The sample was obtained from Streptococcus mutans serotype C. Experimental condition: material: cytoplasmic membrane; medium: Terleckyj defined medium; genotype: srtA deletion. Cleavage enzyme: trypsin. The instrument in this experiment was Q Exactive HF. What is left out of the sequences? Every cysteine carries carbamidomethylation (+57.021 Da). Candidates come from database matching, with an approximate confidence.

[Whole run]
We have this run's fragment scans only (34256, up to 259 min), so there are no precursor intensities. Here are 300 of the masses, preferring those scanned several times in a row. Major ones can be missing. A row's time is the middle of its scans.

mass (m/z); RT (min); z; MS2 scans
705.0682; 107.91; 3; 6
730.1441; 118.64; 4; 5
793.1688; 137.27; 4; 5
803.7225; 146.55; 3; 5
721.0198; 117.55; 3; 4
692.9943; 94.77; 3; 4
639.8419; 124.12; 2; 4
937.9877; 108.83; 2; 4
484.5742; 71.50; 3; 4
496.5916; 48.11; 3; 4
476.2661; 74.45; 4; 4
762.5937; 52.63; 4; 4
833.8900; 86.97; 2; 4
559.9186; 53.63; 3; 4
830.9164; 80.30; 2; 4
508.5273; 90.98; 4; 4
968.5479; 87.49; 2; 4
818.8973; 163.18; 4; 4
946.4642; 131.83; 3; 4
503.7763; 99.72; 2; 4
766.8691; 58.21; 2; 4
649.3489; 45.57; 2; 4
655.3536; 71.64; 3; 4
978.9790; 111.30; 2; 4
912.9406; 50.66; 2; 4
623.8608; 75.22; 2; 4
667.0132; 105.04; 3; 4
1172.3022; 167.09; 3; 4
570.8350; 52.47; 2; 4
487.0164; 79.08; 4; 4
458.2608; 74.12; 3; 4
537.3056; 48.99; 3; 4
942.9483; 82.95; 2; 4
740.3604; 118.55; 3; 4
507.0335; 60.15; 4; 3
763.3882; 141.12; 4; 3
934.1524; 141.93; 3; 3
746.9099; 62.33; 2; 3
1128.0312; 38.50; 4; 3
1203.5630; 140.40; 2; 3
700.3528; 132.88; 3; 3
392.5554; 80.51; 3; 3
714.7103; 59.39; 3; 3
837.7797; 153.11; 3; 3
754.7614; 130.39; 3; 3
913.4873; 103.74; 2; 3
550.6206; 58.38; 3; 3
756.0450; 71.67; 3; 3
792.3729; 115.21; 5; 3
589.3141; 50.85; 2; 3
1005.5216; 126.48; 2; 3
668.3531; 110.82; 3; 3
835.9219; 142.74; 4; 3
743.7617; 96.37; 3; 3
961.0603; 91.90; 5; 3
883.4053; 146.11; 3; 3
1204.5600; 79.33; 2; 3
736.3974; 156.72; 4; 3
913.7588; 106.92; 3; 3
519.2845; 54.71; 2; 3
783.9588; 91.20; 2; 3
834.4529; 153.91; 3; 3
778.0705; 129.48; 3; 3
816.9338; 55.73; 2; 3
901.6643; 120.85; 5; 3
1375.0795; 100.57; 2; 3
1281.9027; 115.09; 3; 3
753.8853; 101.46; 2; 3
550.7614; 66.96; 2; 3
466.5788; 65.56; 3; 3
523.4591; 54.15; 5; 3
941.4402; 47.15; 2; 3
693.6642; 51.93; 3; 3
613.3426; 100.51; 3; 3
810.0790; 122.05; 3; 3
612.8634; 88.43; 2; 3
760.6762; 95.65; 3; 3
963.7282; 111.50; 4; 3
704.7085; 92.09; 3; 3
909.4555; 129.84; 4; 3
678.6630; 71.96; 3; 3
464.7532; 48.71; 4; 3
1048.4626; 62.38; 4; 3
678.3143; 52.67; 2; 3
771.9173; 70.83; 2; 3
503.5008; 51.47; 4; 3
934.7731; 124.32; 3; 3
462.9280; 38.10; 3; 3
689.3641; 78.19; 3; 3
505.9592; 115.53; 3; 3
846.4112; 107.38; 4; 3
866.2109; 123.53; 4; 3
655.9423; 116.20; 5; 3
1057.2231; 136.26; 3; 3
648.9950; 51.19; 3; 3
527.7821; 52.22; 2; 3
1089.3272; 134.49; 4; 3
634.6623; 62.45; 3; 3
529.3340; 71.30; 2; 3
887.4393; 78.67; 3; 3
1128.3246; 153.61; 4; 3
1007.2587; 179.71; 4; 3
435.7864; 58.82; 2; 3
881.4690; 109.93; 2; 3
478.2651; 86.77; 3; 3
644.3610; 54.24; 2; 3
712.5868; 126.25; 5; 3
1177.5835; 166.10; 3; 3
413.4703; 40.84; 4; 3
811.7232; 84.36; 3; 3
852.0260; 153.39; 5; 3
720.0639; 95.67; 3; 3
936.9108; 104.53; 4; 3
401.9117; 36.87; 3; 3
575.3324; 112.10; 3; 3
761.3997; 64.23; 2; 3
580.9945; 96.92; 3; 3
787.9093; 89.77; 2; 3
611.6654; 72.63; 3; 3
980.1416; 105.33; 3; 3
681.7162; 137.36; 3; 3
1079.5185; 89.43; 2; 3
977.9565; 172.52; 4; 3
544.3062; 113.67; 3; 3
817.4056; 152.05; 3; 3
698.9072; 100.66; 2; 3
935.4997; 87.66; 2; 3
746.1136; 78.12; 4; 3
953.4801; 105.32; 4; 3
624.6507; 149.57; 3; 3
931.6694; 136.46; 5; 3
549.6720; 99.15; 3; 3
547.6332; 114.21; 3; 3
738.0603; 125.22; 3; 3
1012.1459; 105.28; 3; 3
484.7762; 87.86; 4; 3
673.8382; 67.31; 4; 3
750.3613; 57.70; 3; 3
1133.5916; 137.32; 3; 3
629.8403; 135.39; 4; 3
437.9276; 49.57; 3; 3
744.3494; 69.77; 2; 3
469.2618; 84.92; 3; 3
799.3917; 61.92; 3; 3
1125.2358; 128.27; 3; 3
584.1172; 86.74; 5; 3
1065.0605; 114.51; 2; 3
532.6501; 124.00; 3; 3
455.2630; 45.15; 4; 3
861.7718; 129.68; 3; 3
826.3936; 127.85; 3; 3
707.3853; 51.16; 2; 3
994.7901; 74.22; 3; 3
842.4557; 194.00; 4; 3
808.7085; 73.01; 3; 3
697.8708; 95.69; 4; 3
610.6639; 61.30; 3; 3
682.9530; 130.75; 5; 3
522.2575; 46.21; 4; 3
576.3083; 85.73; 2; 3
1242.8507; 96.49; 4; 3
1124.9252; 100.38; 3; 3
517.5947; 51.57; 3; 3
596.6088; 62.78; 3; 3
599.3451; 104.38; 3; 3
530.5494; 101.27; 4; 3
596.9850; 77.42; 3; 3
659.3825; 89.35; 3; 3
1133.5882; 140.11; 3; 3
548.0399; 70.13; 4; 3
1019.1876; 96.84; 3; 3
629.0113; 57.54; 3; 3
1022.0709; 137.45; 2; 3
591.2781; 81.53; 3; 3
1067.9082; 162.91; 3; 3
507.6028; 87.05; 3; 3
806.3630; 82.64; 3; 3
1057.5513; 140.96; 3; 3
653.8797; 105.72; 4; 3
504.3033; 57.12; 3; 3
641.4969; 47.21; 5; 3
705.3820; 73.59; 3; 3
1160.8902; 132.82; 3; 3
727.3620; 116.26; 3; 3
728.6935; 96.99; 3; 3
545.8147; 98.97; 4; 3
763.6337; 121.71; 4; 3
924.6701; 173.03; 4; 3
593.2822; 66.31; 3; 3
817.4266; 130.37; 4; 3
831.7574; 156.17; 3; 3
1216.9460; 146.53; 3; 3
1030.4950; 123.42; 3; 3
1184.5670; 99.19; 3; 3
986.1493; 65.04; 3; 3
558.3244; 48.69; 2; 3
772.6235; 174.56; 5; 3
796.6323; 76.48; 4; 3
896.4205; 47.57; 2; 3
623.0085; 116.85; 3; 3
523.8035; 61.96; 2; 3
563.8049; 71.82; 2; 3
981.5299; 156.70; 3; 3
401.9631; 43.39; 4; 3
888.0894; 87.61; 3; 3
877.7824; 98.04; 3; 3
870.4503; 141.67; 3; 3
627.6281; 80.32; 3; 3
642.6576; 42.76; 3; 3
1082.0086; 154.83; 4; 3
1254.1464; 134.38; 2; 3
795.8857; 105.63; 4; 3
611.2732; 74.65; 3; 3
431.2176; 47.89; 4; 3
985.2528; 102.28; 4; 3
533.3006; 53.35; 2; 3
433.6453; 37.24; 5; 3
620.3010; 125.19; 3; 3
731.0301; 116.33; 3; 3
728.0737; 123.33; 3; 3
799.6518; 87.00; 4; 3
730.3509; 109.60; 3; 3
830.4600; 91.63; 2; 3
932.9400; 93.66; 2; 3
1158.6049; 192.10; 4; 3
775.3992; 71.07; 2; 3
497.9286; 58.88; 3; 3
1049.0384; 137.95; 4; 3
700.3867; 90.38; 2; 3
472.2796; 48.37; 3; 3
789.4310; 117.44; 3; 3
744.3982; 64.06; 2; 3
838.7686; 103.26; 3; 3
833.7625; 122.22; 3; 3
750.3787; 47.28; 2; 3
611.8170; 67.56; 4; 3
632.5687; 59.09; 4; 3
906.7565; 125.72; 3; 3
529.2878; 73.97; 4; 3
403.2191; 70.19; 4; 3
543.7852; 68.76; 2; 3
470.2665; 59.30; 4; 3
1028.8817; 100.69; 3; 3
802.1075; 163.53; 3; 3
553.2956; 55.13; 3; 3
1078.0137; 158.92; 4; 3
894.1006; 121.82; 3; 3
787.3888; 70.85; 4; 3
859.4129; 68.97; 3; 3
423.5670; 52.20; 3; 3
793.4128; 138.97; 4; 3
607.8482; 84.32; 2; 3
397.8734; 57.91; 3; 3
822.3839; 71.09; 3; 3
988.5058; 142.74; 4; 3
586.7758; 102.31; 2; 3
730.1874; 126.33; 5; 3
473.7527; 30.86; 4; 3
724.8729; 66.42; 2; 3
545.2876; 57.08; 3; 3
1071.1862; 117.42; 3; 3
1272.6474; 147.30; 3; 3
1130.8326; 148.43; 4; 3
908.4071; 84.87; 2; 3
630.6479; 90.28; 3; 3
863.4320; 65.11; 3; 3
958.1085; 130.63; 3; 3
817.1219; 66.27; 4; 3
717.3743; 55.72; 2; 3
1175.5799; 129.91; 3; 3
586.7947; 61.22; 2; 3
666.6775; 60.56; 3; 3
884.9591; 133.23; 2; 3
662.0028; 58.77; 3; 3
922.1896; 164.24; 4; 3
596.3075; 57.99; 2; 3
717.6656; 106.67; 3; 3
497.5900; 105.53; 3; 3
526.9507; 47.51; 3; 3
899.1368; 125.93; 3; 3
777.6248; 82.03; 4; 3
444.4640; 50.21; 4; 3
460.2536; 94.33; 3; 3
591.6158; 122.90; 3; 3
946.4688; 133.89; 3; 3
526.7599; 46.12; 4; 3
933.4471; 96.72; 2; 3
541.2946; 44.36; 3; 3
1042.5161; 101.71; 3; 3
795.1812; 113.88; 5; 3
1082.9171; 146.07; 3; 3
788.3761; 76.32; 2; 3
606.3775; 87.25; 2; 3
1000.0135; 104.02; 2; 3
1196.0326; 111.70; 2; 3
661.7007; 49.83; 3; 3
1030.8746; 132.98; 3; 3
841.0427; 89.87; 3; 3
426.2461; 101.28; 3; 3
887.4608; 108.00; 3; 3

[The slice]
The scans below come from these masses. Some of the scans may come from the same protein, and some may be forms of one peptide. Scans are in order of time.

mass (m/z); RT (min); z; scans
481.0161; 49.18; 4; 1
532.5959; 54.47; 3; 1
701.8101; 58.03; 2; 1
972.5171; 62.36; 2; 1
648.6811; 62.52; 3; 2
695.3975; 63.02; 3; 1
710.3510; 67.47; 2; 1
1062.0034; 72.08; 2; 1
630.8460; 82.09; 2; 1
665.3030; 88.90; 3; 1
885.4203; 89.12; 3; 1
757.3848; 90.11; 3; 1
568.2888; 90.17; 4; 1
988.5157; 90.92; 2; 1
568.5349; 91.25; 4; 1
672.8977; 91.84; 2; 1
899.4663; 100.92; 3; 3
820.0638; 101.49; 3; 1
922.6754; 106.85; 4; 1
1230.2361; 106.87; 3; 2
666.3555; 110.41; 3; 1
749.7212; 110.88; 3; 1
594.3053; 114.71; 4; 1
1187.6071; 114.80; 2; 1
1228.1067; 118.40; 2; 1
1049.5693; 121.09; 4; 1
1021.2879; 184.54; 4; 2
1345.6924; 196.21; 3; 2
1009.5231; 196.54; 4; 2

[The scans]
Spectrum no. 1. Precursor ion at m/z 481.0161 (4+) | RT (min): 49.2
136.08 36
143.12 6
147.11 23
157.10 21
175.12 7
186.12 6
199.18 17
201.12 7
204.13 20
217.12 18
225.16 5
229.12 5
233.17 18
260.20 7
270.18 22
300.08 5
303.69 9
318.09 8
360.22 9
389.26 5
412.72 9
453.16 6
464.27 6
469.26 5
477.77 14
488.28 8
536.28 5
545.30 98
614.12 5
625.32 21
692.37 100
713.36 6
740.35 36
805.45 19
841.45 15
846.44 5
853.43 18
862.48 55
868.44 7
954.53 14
Call: no confident match
Seems to contain ions of: VGLFGGAGVGK, charge 2, m/z 481.28; its peaks: y1 147.11, b2 157.10, y2 204.13, b3 270.18, y4 360.22, y6 488.28, y7 545.30, y8 692.37, y10 862.48

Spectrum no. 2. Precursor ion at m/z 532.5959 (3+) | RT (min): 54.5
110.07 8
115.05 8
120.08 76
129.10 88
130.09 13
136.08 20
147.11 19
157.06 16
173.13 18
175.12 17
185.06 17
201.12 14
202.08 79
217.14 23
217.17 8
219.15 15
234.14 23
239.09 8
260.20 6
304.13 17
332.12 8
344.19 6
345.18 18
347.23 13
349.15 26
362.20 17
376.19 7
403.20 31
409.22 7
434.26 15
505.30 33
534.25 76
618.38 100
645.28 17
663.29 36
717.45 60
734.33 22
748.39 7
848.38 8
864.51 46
Call: IKIDFMNAEGDQSK
Confidence: 99%
Not ruled out: none close
Source protein: ABC transporter substrate-binding protein (IGS65_001420, A0AAX1K2Z9)
Peak annotations: {"imm. F": 120.08, "y1-H2O": 129.10, "y1-NH3": 130.09, "y1": 147.11, "y2": 234.14, "y3-H2O": 344.19, "y3-NH3": 345.18, "y3": 362.20, "int(IDF)": 376.19, "y5": 534.25, "y6-H2O": 645.28, "y6": 663.29, "y7": 734.33, "y8": 848.38}
Looks chimeric with: SNFVLASSLK, charge 2, m/z 533.30; its peaks: b2 202.08, y2 260.20, y3 347.23, b3 349.15, y4 434.26, y5 505.30, y6 618.38, y7 717.45, y8 864.51

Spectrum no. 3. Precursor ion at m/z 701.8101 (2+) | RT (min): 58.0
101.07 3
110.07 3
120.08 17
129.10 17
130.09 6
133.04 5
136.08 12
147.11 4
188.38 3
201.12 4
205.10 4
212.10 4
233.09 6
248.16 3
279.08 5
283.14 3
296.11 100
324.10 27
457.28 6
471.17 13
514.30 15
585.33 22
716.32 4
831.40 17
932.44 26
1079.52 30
Call: CYFTMDAGPNVK
Confidence: 99%
Not ruled out: none close
Source protein: diphosphomevalonate decarboxylase (mvaD, A0AAX1K4V9)
Peak annotations: {"imm. F": 120.08, "y1-H2O": 129.10, "y1-NH3": 130.09, "a1": 133.04, "imm. Y": 136.08, "y1": 147.11, "int(PN)": 212.10, "a2": 296.11, "b2": 324.10, "y4": 457.28, "b3": 471.17, "y5": 514.30, "y6": 585.33, "y8": 831.40, "y9": 932.44, "y10": 1079.52}

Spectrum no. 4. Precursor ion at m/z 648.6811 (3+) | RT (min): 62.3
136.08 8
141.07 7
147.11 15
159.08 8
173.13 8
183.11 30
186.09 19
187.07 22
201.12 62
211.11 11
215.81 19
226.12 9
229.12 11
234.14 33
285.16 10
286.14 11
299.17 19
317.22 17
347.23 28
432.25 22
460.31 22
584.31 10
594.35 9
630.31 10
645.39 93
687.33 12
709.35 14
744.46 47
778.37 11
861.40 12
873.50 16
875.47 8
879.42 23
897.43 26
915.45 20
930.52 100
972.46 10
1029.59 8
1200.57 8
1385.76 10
Call: EVSDKPASTVGEVGQILSK
Confidence: 99%
Not ruled out: none close
Source protein: DAK2 domain-containing protein (IGS65_006665, A0AAX1K0X4)
Peak annotations: {"int(AS-H2O)": 141.07, "y1": 147.11, "int(AS)": 159.08, "int(GQ)": 186.09, "int(GE)": 187.07, "a2": 201.12, "b2-H2O": 211.11, "b2": 229.12, "y2": 234.14, "int(VGQ)": 285.16, "int(VGE)": 286.14, "int(GQI)": 299.17, "y3": 347.23, "y4": 460.31, "y6": 645.39, "b7-H2O": 709.35, "y7": 744.46, "y8": 873.50, "b9-H2O": 897.43, "b9": 915.45, "y9": 930.52, "y10": 1029.59, "b12": 1200.57, "y14": 1385.76}

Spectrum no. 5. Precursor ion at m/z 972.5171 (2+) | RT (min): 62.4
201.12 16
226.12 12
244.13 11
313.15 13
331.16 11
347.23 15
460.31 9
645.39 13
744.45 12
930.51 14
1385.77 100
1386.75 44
Same neutral mass as scan 4, at another charge and at about the same time. The peaks in common include that scan's y3, y4, y6, y7, y9 and y14.
Call: EVSDKPASTVGEVGQILSK
Confidence: 90%
Not ruled out: none close
Source protein: DAK2 domain-containing protein (IGS65_006665, A0AAX1K0X4)
Peak annotations: {"a2": 201.12, "int(DK)": 244.13, "int(SDK-H2O)": 313.15, "int(SDK)": 331.16, "y3": 347.23, "y4": 460.31, "y6": 645.39, "y7": 744.45, "y9": 930.51, "y14": 1385.77}

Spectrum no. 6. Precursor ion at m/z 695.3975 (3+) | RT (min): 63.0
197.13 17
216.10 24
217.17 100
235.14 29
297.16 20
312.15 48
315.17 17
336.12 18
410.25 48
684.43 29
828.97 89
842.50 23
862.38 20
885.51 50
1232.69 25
Call: VSQLPVDIFDKGTPVVNKK
Confidence: 90%
Not ruled out: none close
Source protein: ABC transporter substrate-binding protein (IGS65_001420, A0AAX1K2Z9)
Peak annotations: {"int(PV)": 197.13, "int(SQ)": 216.10, "b3-H2O": 297.16, "int(PVD)": 312.15, "b3": 315.17, "y6": 684.43, "y15 2+": 828.97, "y8": 842.50, "y16 2+": 885.51, "y11": 1232.69}

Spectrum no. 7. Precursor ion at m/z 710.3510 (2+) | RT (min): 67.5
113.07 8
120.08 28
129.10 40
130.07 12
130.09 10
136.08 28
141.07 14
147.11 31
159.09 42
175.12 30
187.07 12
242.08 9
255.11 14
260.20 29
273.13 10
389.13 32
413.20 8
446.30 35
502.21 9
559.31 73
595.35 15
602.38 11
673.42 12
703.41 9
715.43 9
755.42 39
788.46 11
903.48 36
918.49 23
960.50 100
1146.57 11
Call: DSGEIYPVPSDLK
Confidence: 99%
Not ruled out: none close
Source protein: diphosphomevalonate decarboxylase (mvaD, A0AAX1K4V9)
Peak annotations: {"y1-H2O": 129.10, "y1-NH3": 130.09, "imm. Y": 136.08, "y1": 147.11, "b3-H2O": 242.08, "y2": 260.20, "b4": 389.13, "b5": 502.21, "y5": 559.31, "y7": 755.42, "y8": 918.49}

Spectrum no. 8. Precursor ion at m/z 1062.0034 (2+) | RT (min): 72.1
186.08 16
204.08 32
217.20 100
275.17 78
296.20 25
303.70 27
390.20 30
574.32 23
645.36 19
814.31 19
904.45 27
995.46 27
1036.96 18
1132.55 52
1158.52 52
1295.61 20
Call: KSENTDDTVEVMQAALDGAK as its M+1 isotope
Confidence: 90%
Not ruled out: none close
Source protein: DAK2 domain-containing protein (IGS65_006665, A0AAX1K0X4)
Peak annotations: {"y3": 275.17, "y4": 390.20, "y6": 574.32, "y7": 645.36, "y9": 904.45, "y11": 1132.55}

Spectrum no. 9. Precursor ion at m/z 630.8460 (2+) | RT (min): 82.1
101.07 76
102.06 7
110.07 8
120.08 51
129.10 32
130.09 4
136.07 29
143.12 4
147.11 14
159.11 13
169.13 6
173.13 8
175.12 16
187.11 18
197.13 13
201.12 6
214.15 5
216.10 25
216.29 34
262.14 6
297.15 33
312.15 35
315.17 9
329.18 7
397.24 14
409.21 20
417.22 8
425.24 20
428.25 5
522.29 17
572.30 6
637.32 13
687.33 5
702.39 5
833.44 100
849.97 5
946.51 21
Against scan 6, the neutral mass is about 823.49 Da lighter. The peaks in common include that scan's b3. Moved by the same mass, divided by the ion's charge: that scan's y11 to 409.21 (y3 here), y15 2+ to 417.22 (y7 2+ here).
Call: VSQLPVDIFDK
Confidence: 99%
Not ruled out: none close
Source protein: ABC transporter substrate-binding protein (IGS65_001420, A0AAX1K2Z9)
Peak annotations: {"imm. Q": 101.07, "imm. F": 120.08, "y1-H2O": 129.10, "y1-NH3": 130.09, "y1": 147.11, "a2": 159.11, "int(PV-CO)": 169.13, "b2": 187.11, "int(PV)": 197.13, "int(SQ)": 216.10, "y2": 262.14, "b3-H2O": 297.15, "int(PVD)": 312.15, "b3": 315.17, "int(SQL)": 329.18, "y3": 409.21, "y7 2+": 417.22, "int(LPVD)": 425.24, "b4": 428.25, "y4": 522.29, "y10-H2O 2+": 572.30, "y5": 637.32, "int(PVDIFD)": 687.33, "y7": 833.44, "y8": 946.51}

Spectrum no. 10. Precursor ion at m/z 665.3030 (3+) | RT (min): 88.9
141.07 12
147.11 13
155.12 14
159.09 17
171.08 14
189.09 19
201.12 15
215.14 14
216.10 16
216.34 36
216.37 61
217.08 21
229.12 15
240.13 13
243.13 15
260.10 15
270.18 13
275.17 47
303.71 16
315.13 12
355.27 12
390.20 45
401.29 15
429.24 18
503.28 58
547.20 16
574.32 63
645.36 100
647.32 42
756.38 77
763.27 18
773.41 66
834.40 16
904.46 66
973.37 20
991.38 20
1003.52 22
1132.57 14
Call: SENTDDTVEVMQAALDGAK
Confidence: 99%
Not ruled out: none close
Source protein: DAK2 domain-containing protein (IGS65_006665, A0AAX1K0X4)
Peak annotations: {"y1": 147.11, "a2": 189.09, "y2-NH3": 201.12, "int(NT)": 216.10, "b2": 217.08, "int(VE)": 229.12, "int(MQ)": 260.10, "y3": 275.17, "y4": 390.20, "y5": 503.28, "b5": 547.20, "y6": 574.32, "y7": 645.36, "y8-NH3": 756.38, "b7": 763.27, "y8": 773.41, "y9": 904.46, "b9-H2O": 973.37, "b9": 991.38, "y10": 1003.52, "y11": 1132.57}

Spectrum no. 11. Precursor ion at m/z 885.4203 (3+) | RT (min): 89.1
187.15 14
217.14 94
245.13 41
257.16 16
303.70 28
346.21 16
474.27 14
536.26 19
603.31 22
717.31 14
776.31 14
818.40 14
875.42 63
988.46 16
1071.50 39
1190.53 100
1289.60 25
Call: MIAEDSEIVTIYVGEEGSQEQAQK
Confidence: 90%
Not ruled out: none close
Source protein: DAK2 domain-containing protein (IGS65_006665, A0AAX1K0X4)
Peak annotations: {"a2": 217.14, "b2": 245.13, "y2-H2O": 257.16, "y3": 346.21, "y4": 474.27, "y5": 603.31, "b7": 776.31, "y7": 818.40, "y8": 875.42, "b9": 988.46, "b10-H2O": 1071.50, "y11": 1190.53, "y12": 1289.60}

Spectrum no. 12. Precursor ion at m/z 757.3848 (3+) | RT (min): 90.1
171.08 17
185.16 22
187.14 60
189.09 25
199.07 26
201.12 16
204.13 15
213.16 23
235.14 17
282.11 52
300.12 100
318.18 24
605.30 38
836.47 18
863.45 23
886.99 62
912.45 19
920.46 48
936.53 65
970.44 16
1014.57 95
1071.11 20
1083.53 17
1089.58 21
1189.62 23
Call: DTTIDGLDIHKDDILGMVNGK
Confidence: 90%
Not ruled out: none close
Source protein: DAK2 domain-containing protein (IGS65_006665, A0AAX1K0X4)
Peak annotations: {"a2": 189.09, "b2-H2O": 199.07, "y2": 204.13, "b3-H2O": 300.12, "y3": 318.18, "y6": 605.30, "y17 2+": 920.46, "y11": 1189.62}

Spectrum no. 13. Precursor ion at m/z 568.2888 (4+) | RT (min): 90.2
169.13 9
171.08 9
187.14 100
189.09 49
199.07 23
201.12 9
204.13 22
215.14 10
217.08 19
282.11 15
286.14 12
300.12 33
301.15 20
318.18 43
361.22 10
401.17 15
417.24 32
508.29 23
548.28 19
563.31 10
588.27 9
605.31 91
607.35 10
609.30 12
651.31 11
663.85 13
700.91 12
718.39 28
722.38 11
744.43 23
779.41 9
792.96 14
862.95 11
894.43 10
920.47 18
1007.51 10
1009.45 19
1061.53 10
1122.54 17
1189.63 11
The same neutral mass as scan 12, at another charge and at about the same time. Shared peaks include scan 12's y2, y3, y6, y11 and y17 2+.
Call: DTTIDGLDIHKDDILGMVNGK
Confidence: 99%
Not ruled out: none close
Source protein: DAK2 domain-containing protein (IGS65_006665, A0AAX1K0X4)
Peak annotations: {"int(TI-CO)": 187.14, "a2": 189.09, "b2-H2O": 199.07, "y2": 204.13, "int(TI)": 215.14, "b2": 217.08, "int(IDG)": 286.14, "b3-H2O": 300.12, "y3-NH3": 301.15, "y3": 318.18, "int(DGLD)": 401.17, "y4": 417.24, "y5": 548.28, "y6-NH3": 588.27, "y6": 605.31, "y12 2+": 663.85, "y7": 718.39, "y16 2+": 862.95, "y17 2+": 920.47, "y10": 1061.53, "y11": 1189.63}

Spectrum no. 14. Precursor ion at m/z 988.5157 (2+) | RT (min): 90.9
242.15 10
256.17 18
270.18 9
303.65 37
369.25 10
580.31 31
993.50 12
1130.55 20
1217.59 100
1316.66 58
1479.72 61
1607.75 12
Call: VGVLQYVSHNALDEIYR
Confidence: 99%
Not ruled out: none close
Source protein: ABC transporter substrate-binding protein (IGS65_001420, A0AAX1K2Z9)
Peak annotations: {"int(LQ)": 242.15, "b3": 256.17, "int(GVL)": 270.18, "b4": 369.25, "y4": 580.31, "y8": 993.50, "y9": 1130.55, "y10": 1217.59, "y11": 1316.66, "y12": 1479.72}

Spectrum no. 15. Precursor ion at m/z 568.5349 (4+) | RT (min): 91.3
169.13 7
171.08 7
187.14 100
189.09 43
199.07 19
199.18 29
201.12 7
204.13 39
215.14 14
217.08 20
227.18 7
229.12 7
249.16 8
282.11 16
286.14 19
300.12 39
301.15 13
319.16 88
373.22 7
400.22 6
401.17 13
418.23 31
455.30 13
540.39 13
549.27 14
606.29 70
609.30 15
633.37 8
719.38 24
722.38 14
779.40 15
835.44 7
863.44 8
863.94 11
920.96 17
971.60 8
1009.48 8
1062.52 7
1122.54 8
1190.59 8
Compared with scan 12, this peptide measures about 0.98 Da heavier. Recurring here: that scan's y2. Shifted by that mass, divided by the ion's charge: that scan's y3 to 319.16, y6 to 606.29, y11 to 1190.59, y17 2+ to 920.96.
Call: DTTIDGLDIHKDDILGMVN[+0.9840]GK
Confidence: 99%
Not ruled out: none close
Source protein: DAK2 domain-containing protein (IGS65_006665, A0AAX1K0X4)
Peak annotations: {"int(TI-CO)": 187.14, "a2": 189.09, "b2-H2O": 199.07, "int(IL-CO)": 199.18, "int(ID-CO)": 201.12, "y2": 204.13, "int(TI)": 215.14, "b2": 217.08, "int(IL)": 227.18, "int(ID)": 229.12, "int(IDG)": 286.14, "b3-H2O": 300.12, "y3-H2O": 301.15, "y3": 319.16, "y4-H2O": 400.22, "int(DGLD)": 401.17, "y4": 418.23, "y5": 549.27, "y6": 606.29, "y7": 719.38, "y16 2+": 863.44, "y16 2+ isotope": 863.94, "y17 2+": 920.96, "y10": 1062.52, "y11": 1190.59}

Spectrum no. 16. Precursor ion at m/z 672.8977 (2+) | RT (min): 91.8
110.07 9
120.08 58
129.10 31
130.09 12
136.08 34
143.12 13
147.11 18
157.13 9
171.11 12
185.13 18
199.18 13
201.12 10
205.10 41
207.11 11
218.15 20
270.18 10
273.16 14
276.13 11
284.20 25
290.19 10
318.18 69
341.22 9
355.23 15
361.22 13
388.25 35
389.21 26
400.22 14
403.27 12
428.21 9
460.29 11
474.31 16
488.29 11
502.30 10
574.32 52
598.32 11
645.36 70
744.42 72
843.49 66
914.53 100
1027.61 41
Call: FGIIAVVAGEGLAK
Confidence: 99%
Not ruled out: none close
Source protein: DAK2 domain-containing protein (IGS65_006665, A0AAX1K0X4)
Peak annotations: {"imm. F": 120.08, "y1-H2O": 129.10, "y1-NH3": 130.09, "int(GI-CO)": 143.12, "y1": 147.11, "int(IA-CO)": 157.13, "int(GI)": 171.11, "int(IA)": 185.13, "y2-NH3": 201.12, "b2": 205.10, "y2": 218.15, "int(AVV)": 270.18, "int(GII)": 284.20, "a3": 290.19, "b3": 318.18, "int(AVVA)": 341.22, "int(GIIA)": 355.23, "y4": 388.25, "a5": 474.31, "b5": 502.30, "y6": 574.32, "y7": 645.36, "y8": 744.42, "y9": 843.49, "y10": 914.53, "y11": 1027.61}

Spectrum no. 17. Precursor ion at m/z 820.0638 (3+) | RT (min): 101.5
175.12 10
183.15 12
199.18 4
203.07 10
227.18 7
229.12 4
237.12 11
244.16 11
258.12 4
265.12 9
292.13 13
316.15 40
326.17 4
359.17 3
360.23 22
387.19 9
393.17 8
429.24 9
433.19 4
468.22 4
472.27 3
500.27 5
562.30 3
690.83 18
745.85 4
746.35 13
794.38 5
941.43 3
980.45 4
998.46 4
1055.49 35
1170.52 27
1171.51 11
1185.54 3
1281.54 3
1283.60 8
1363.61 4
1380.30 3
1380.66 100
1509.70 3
Call: SDILAWTYQPIDGGFTMSDGKR
Confidence: 99%
Not ruled out: none close
Source protein: CDP-diglyceride synthetase (SMU_1593c, Q8DT06)
Peak annotations: {"y1": 175.12, "int(IL-CO)": 199.18, "b2": 203.07, "int(IL)": 227.18, "int(DI)": 229.12, "int(TY-CO)": 237.12, "int(AW)": 258.12, "int(TY)": 265.12, "int(YQ)": 292.13, "b3": 316.15, "int(PID)": 326.17, "int(AWT)": 359.17, "y3": 360.23, "int(TYQ)": 393.17, "b4": 429.24, "b5": 500.27, "y5": 562.30, "y13 2+": 690.83, "y14-H2O 2+": 745.85, "y14-NH3 2+": 746.35, "y7": 794.38, "y8": 941.43, "y9-H2O": 980.45, "y9": 998.46, "y10": 1055.49, "y11": 1170.52, "y12": 1283.60, "y13-NH3": 1363.61, "y13": 1380.66}

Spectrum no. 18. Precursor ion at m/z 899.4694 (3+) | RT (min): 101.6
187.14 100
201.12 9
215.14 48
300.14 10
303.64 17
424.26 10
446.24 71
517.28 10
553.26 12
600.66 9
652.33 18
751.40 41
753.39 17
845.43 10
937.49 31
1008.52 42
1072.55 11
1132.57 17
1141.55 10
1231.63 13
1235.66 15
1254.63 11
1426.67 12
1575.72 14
Call: KPIYPSVDTMVTEGGLASVVVDQYK
Confidence: 90%
Not ruled out: none close
Source protein: ABC transporter substrate-binding protein (IGS65_001420, A0AAX1K2Z9)
Peak annotations: {"y4": 553.26, "y5": 652.33, "y6": 751.40, "y8": 937.49, "y9": 1008.52, "b21 2+": 1072.55, "b10": 1132.57, "b11": 1231.63, "y12": 1235.66}

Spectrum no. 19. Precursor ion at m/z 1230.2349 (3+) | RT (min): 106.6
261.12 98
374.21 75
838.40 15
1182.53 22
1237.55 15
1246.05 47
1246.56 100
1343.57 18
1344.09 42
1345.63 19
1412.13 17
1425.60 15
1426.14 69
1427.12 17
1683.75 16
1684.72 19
Call: LAEDFENQHEEIEVEIHQGDQPVYPYLMSVE as its M+1 isotope
Confidence: 50%
Not ruled out: something else (confidence 50%)
Source protein: DAK2 domain-containing protein (IGS65_006665, A0AAX1K0X4), if the peptide is right
Peak annotations: {"int(PYL)": 374.21, "y7": 838.40, "b21-NH3 2+": 1237.55, "b21 2+": 1246.05, "b21 2+ isotope": 1246.56, "b23 2+": 1344.09, "b14": 1683.75}

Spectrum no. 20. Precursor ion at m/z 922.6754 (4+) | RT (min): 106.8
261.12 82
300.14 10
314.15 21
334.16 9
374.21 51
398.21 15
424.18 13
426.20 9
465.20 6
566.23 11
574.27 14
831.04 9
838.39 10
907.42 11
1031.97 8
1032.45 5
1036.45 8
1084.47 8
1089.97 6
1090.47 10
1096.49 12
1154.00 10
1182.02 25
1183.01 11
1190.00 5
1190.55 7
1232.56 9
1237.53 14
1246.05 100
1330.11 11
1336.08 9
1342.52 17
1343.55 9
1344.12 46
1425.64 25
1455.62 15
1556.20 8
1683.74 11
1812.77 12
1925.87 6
Call: LAEDFENQHEEIEVEIHQGDQPVYPYLMSVE
Confidence: 90%
Not ruled out: none close
Source protein: DAK2 domain-containing protein (IGS65_006665, A0AAX1K0X4)
Peak annotations: {"int(YP)": 261.12, "y3": 334.16, "int(PYL)": 374.21, "int(YPY)": 424.18, "y4": 465.20, "b21 3+": 831.04, "y7": 838.39, "b17 2+": 1031.97, "b9": 1084.47, "b20 2+": 1182.02, "b21-NH3 2+": 1237.53, "b21 2+": 1246.05, "b23 2+": 1344.12, "b24 2+": 1425.64, "b12": 1455.62, "b14": 1683.74, "b15": 1812.77, "b16": 1925.87}

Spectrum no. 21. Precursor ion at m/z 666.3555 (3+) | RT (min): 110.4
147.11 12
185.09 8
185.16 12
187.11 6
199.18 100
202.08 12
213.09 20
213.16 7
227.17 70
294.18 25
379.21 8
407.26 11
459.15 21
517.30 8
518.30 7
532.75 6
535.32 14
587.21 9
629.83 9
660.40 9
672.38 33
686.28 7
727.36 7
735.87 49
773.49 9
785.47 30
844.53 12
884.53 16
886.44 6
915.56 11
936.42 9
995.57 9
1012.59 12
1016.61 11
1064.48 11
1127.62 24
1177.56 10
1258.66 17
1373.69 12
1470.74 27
Call: ILVSNPDMDQVLHQLFK
Confidence: 99%
Not ruled out: none close
Source protein: DAK2 domain-containing protein (IGS65_006665, A0AAX1K0X4)
Peak annotations: {"y1": 147.11, "int(PD-CO)": 185.09, "int(LV-CO)": 185.16, "int(VS)": 187.11, "a2": 199.18, "int(SN)": 202.08, "int(PD)": 213.09, "int(LV)": 213.16, "b2": 227.17, "y2": 294.18, "int(LHQ)": 379.21, "y3": 407.26, "int(PDMD)": 459.15, "y4-NH3": 518.30, "y4": 535.32, "int(PDMDQ)": 587.21, "y10 2+": 629.83, "y5": 672.38, "int(PDMDQV)": 686.28, "y12-NH3 2+": 727.36, "y12 2+": 735.87, "y6": 785.47, "y7": 884.53, "y8-NH3": 995.57, "y8": 1012.59, "y9": 1127.62, "y10": 1258.66, "y11": 1373.69, "y12": 1470.74}

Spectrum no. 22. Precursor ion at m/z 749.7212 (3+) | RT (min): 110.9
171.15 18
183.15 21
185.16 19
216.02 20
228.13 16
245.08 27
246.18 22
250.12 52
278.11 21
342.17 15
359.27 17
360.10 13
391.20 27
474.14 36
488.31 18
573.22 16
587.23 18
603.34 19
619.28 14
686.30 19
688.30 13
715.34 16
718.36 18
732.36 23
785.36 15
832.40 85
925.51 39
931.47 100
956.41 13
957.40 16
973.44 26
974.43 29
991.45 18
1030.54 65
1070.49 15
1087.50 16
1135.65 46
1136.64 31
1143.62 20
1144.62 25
Call: NYLNNLGDSLLVVNDDEIVK
Confidence: 99%
Not ruled out: none close
Source protein: DAK2 domain-containing protein (IGS65_006665, A0AAX1K0X4)
Peak annotations: {"int(LN)": 228.13, "int(DE)": 245.08, "y2": 246.18, "a2": 250.12, "b2": 278.11, "int(LNN)": 342.17, "y3": 359.27, "int(DDE)": 360.10, "b3": 391.20, "int(NDDE)": 474.14, "y4": 488.31, "b5": 619.28, "b6-NH3": 715.34, "y6": 718.36, "b6": 732.36, "y7": 832.40, "y8": 931.47, "b9-H2O": 973.44, "b9": 991.45, "y9": 1030.54, "b10-NH3": 1087.50, "y10": 1143.62, "y10 isotope": 1144.62}

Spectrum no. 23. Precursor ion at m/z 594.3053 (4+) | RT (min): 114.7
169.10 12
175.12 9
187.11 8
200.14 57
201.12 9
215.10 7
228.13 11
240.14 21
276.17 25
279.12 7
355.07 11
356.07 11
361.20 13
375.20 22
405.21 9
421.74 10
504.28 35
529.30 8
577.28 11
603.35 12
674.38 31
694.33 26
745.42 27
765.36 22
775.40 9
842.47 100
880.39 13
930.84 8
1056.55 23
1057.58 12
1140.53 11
Call: NIFMAAQSAADVVDVPAAVVETR
Confidence: 99%
Not ruled out: none close
Source protein: DAK2 domain-containing protein (IGS65_006665, A0AAX1K0X4)
Peak annotations: {"int(PA)": 169.10, "y1": 175.12, "int(DV-CO)": 187.11, "a2": 200.14, "int(DV)": 215.10, "b2": 228.13, "int(PAA)": 240.14, "y2": 276.17, "int(FM)": 279.12, "b3": 375.20, "y3": 405.21, "y8 2+": 421.74, "y4": 504.28, "b5": 577.28, "y5": 603.35, "y6": 674.38, "y7": 745.42, "y8": 842.47, "y10": 1056.55}

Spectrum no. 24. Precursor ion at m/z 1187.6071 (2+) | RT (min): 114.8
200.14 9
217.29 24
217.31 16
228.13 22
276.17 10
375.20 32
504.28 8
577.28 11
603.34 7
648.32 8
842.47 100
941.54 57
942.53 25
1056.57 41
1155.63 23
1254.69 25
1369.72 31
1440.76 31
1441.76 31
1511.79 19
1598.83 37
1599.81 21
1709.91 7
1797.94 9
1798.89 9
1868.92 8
The same neutral mass as scan 23, in a different charge state and at about the same time. Recurring here: that scan's b2, b3, b5, y2, y4, y5, y8 and y10.
Call: NIFMAAQSAADVVDVPAAVVETR
Confidence: 99%
Not ruled out: none close
Source protein: DAK2 domain-containing protein (IGS65_006665, A0AAX1K0X4)
Peak annotations: {"a2": 200.14, "b2": 228.13, "y2": 276.17, "b3": 375.20, "y4": 504.28, "b5": 577.28, "y5": 603.34, "b6": 648.32, "y8": 842.47, "y9": 941.54, "y10": 1056.57, "y11": 1155.63, "y12": 1254.69, "y13": 1369.72, "y14": 1440.76, "y14 isotope": 1441.76, "y15": 1511.79, "y16": 1598.83, "y18": 1797.94}

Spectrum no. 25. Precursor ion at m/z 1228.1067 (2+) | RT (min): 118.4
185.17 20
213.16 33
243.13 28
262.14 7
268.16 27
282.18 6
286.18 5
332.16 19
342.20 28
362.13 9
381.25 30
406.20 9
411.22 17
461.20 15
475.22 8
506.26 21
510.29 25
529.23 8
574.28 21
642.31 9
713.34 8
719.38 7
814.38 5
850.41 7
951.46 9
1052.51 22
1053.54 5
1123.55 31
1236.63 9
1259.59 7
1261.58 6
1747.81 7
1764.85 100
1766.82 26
Call: VLEYSVPSTNEIATTMNVMLDK
Confidence: 99%
Not ruled out: none close
Source protein: ABC transporter substrate-binding protein (IGS65_001420, A0AAX1K2Z9)
Peak annotations: {"a2": 185.17, "b2": 213.16, "int(LE)": 243.13, "y2": 262.14, "int(IAT-H2O)": 268.16, "int(IAT)": 286.18, "b3": 342.20, "int(LEY)": 406.20, "y4": 506.26, "b5-H2O": 574.28, "int(PSTNEI)": 642.31, "y6": 719.38, "y7": 850.41, "y8": 951.46, "y9": 1052.51, "y10": 1123.55, "y11": 1236.63, "y16-NH3": 1747.81, "y16": 1764.85}

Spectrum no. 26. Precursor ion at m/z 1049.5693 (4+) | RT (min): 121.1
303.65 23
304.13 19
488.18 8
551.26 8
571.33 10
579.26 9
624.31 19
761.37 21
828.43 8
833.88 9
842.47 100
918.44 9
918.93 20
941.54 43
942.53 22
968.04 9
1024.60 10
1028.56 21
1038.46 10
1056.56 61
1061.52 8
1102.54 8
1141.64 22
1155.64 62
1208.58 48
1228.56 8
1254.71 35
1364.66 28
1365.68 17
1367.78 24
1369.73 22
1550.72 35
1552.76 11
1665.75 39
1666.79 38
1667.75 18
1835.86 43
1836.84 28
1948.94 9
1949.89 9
Call: AIESVKAESIIILPNNKNIFMAAQSAADVVDVPAAVVETR as its M+1 isotope
Confidence: 85%
Not ruled out: something else (confidence 15%)
Source protein: DAK2 domain-containing protein (IGS65_006665, A0AAX1K0X4)
Peak annotations: {"b11 2+": 571.33, "b8": 828.43, "y8": 842.47, "y9": 941.54, "b18 2+": 968.04, "b19 2+": 1024.60, "b10": 1028.56, "y10": 1056.56, "b11": 1141.64, "y11": 1155.64, "b12": 1254.71, "y26 2+": 1365.68, "y13": 1369.73}

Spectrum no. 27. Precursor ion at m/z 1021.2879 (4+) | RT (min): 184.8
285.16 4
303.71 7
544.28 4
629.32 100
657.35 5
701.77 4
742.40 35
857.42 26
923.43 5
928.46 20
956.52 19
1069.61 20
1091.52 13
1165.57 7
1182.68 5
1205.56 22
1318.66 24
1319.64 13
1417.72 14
Call: GVQKPEFGLILGSGLGELAEEIENALVLNYADIPNWGR
Confidence: 90%
Not ruled out: none close
Source protein: Purine nucleoside phosphorylase (IGS65_002175, A0AAX1K3F8)
Peak annotations: {"b3": 285.16, "int(PEFGL)": 544.28, "y5": 629.32, "int(PEFGLI)": 657.35, "y6": 742.40, "y7": 857.42, "y8": 928.46, "b9": 956.52, "b10": 1069.61, "y9": 1091.52, "b11": 1182.68, "y10": 1205.56, "y11": 1318.66, "y12": 1417.72}

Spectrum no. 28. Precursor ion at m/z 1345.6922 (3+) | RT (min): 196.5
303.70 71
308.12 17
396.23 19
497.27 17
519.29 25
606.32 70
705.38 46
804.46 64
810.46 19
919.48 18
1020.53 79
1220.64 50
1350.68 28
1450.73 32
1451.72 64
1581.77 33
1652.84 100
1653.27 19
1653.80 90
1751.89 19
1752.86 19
Call: TIPQGLTSLLAFNAANSLEDNLVAMTESLTDVVSGSVTR
Confidence: 90%
Not ruled out: none close
Source protein: DAK2 domain-containing protein (IGS65_006665, A0AAX1K0X4)
Peak annotations: {"int(IPQG)": 396.23, "b5": 497.27, "y5": 519.29, "y6": 606.32, "y7": 705.38, "y8": 804.46, "y9": 919.48, "y10": 1020.53, "y12": 1220.64, "y14": 1450.73, "y15": 1581.77, "y16": 1652.84, "y32-H2O 2+": 1653.80, "y17": 1751.89}

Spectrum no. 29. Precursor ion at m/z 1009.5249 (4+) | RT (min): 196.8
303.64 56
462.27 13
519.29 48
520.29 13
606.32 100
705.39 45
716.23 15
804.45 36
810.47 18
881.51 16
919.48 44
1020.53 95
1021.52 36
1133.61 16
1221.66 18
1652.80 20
Same neutral mass as scan 28, in a different charge state and at about the same time. Shared peaks include that scan's y5, y6, y7, y8, y9, y10 and y16.
Call: TIPQGLTSLLAFNAANSLEDNLVAMTESLTDVVSGSVTR
Confidence: 60%
Not ruled out: something else (confidence 40%)
Source protein: DAK2 domain-containing protein (IGS65_006665, A0AAX1K0X4), if the peptide is right
Peak annotations: {"y4": 462.27, "y5": 519.29, "y6": 606.32, "y7": 705.39, "y8": 804.45, "y9": 919.48, "y10": 1020.53, "y11": 1133.61, "y16": 1652.80}

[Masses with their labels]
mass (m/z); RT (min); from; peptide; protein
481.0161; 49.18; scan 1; unassigned; -
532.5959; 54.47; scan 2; IKIDFMNAEGDQSK; ABC transporter substrate-binding protein (A0AAX1K2Z9)
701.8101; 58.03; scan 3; CYFTMDAGPNVK; mvaD
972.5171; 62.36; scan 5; EVSDKPASTVGEVGQILSK; DAK2 domain-containing protein (A0AAX1K0X4)
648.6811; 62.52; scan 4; EVSDKPASTVGEVGQILSK; DAK2 domain-containing protein (A0AAX1K0X4)
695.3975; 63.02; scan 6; VSQLPVDIFDKGTPVVNKK; ABC transporter substrate-binding protein (A0AAX1K2Z9)
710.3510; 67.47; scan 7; DSGEIYPVPSDLK; mvaD
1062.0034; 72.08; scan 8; KSENTDDTVEVMQAALDGAK as its M+1 isotope; DAK2 domain-containing protein (A0AAX1K0X4)
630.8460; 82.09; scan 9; VSQLPVDIFDK; ABC transporter substrate-binding protein (A0AAX1K2Z9)
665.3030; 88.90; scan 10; SENTDDTVEVMQAALDGAK; DAK2 domain-containing protein (A0AAX1K0X4)
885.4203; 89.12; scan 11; MIAEDSEIVTIYVGEEGSQEQAQK; DAK2 domain-containing protein (A0AAX1K0X4)
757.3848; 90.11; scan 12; DTTIDGLDIHKDDILGMVNGK; DAK2 domain-containing protein (A0AAX1K0X4)
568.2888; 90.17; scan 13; DTTIDGLDIHKDDILGMVNGK; DAK2 domain-containing protein (A0AAX1K0X4)
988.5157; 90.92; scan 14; VGVLQYVSHNALDEIYR; ABC transporter substrate-binding protein (A0AAX1K2Z9)
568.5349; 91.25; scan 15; DTTIDGLDIHKDDILGMVN[+0.9840]GK; DAK2 domain-containing protein (A0AAX1K0X4)
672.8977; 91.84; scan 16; FGIIAVVAGEGLAK; DAK2 domain-containing protein (A0AAX1K0X4)
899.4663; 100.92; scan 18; KPIYPSVDTMVTEGGLASVVVDQYK; ABC transporter substrate-binding protein (A0AAX1K2Z9)
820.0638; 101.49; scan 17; SDILAWTYQPIDGGFTMSDGKR; CDP-diglyceride synthetase (Q8DT06)
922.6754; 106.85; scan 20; LAEDFENQHEEIEVEIHQGDQPVYPYLMSVE; DAK2 domain-containing protein (A0AAX1K0X4)
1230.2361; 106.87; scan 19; LAEDFENQHEEIEVEIHQGDQPVYPYLMSVE as its M+1 isotope (only a guess); DAK2 domain-containing protein (A0AAX1K0X4), if the peptide is right
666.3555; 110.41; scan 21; ILVSNPDMDQVLHQLFK; DAK2 domain-containing protein (A0AAX1K0X4)
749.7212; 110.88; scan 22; NYLNNLGDSLLVVNDDEIVK; DAK2 domain-containing protein (A0AAX1K0X4)
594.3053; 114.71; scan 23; NIFMAAQSAADVVDVPAAVVETR; DAK2 domain-containing protein (A0AAX1K0X4)
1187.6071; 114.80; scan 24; NIFMAAQSAADVVDVPAAVVETR; DAK2 domain-containing protein (A0AAX1K0X4)
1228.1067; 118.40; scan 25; VLEYSVPSTNEIATTMNVMLDK; ABC transporter substrate-binding protein (A0AAX1K2Z9)
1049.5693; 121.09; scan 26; AIESVKAESIIILPNNKNIFMAAQSAADVVDVPAAVVETR as its M+1 isotope; DAK2 domain-containing protein (A0AAX1K0X4)
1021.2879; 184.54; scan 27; GVQKPEFGLILGSGLGELAEEIENALVLNYADIPNWGR; Purine nucleoside phosphorylase (A0AAX1K3F8)
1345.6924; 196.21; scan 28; TIPQGLTSLLAFNAANSLEDNLVAMTESLTDVVSGSVTR; DAK2 domain-containing protein (A0AAX1K0X4)
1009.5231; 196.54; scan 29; TIPQGLTSLLAFNAANSLEDNLVAMTESLTDVVSGSVTR (uncertain); DAK2 domain-containing protein (A0AAX1K0X4), if the peptide is right

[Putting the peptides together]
- Scans 2, 6, 9, 14, 18 and 25: 6 peptides of ABC transporter substrate-binding protein (IGS65_001420, A0AAX1K2Z9). These scans cover residues 41-57, 73-86, 201-222, 250-274 and 292-310 of its 333 residues.
- Scans 3 and 7: 2 peptides of diphosphomevalonate decarboxylase (mvaD, A0AAX1K4V9). These scans cover residues 155-167 and 270-281 of its 310 residues.
- Scans 4, 5, 8, 10, 11, 12, 13, 15, 16, 20, 21, 22, 23, 24, 26 and 28: 12 peptides of DAK2 domain-containing protein (IGS65_006665, A0AAX1K0X4). These scans cover residues 54-72, 145-164, 268-287, 340-353, 380-458, 462-499 and 501-555 of its 555 residues. Scans 19 and 29 may belong here too.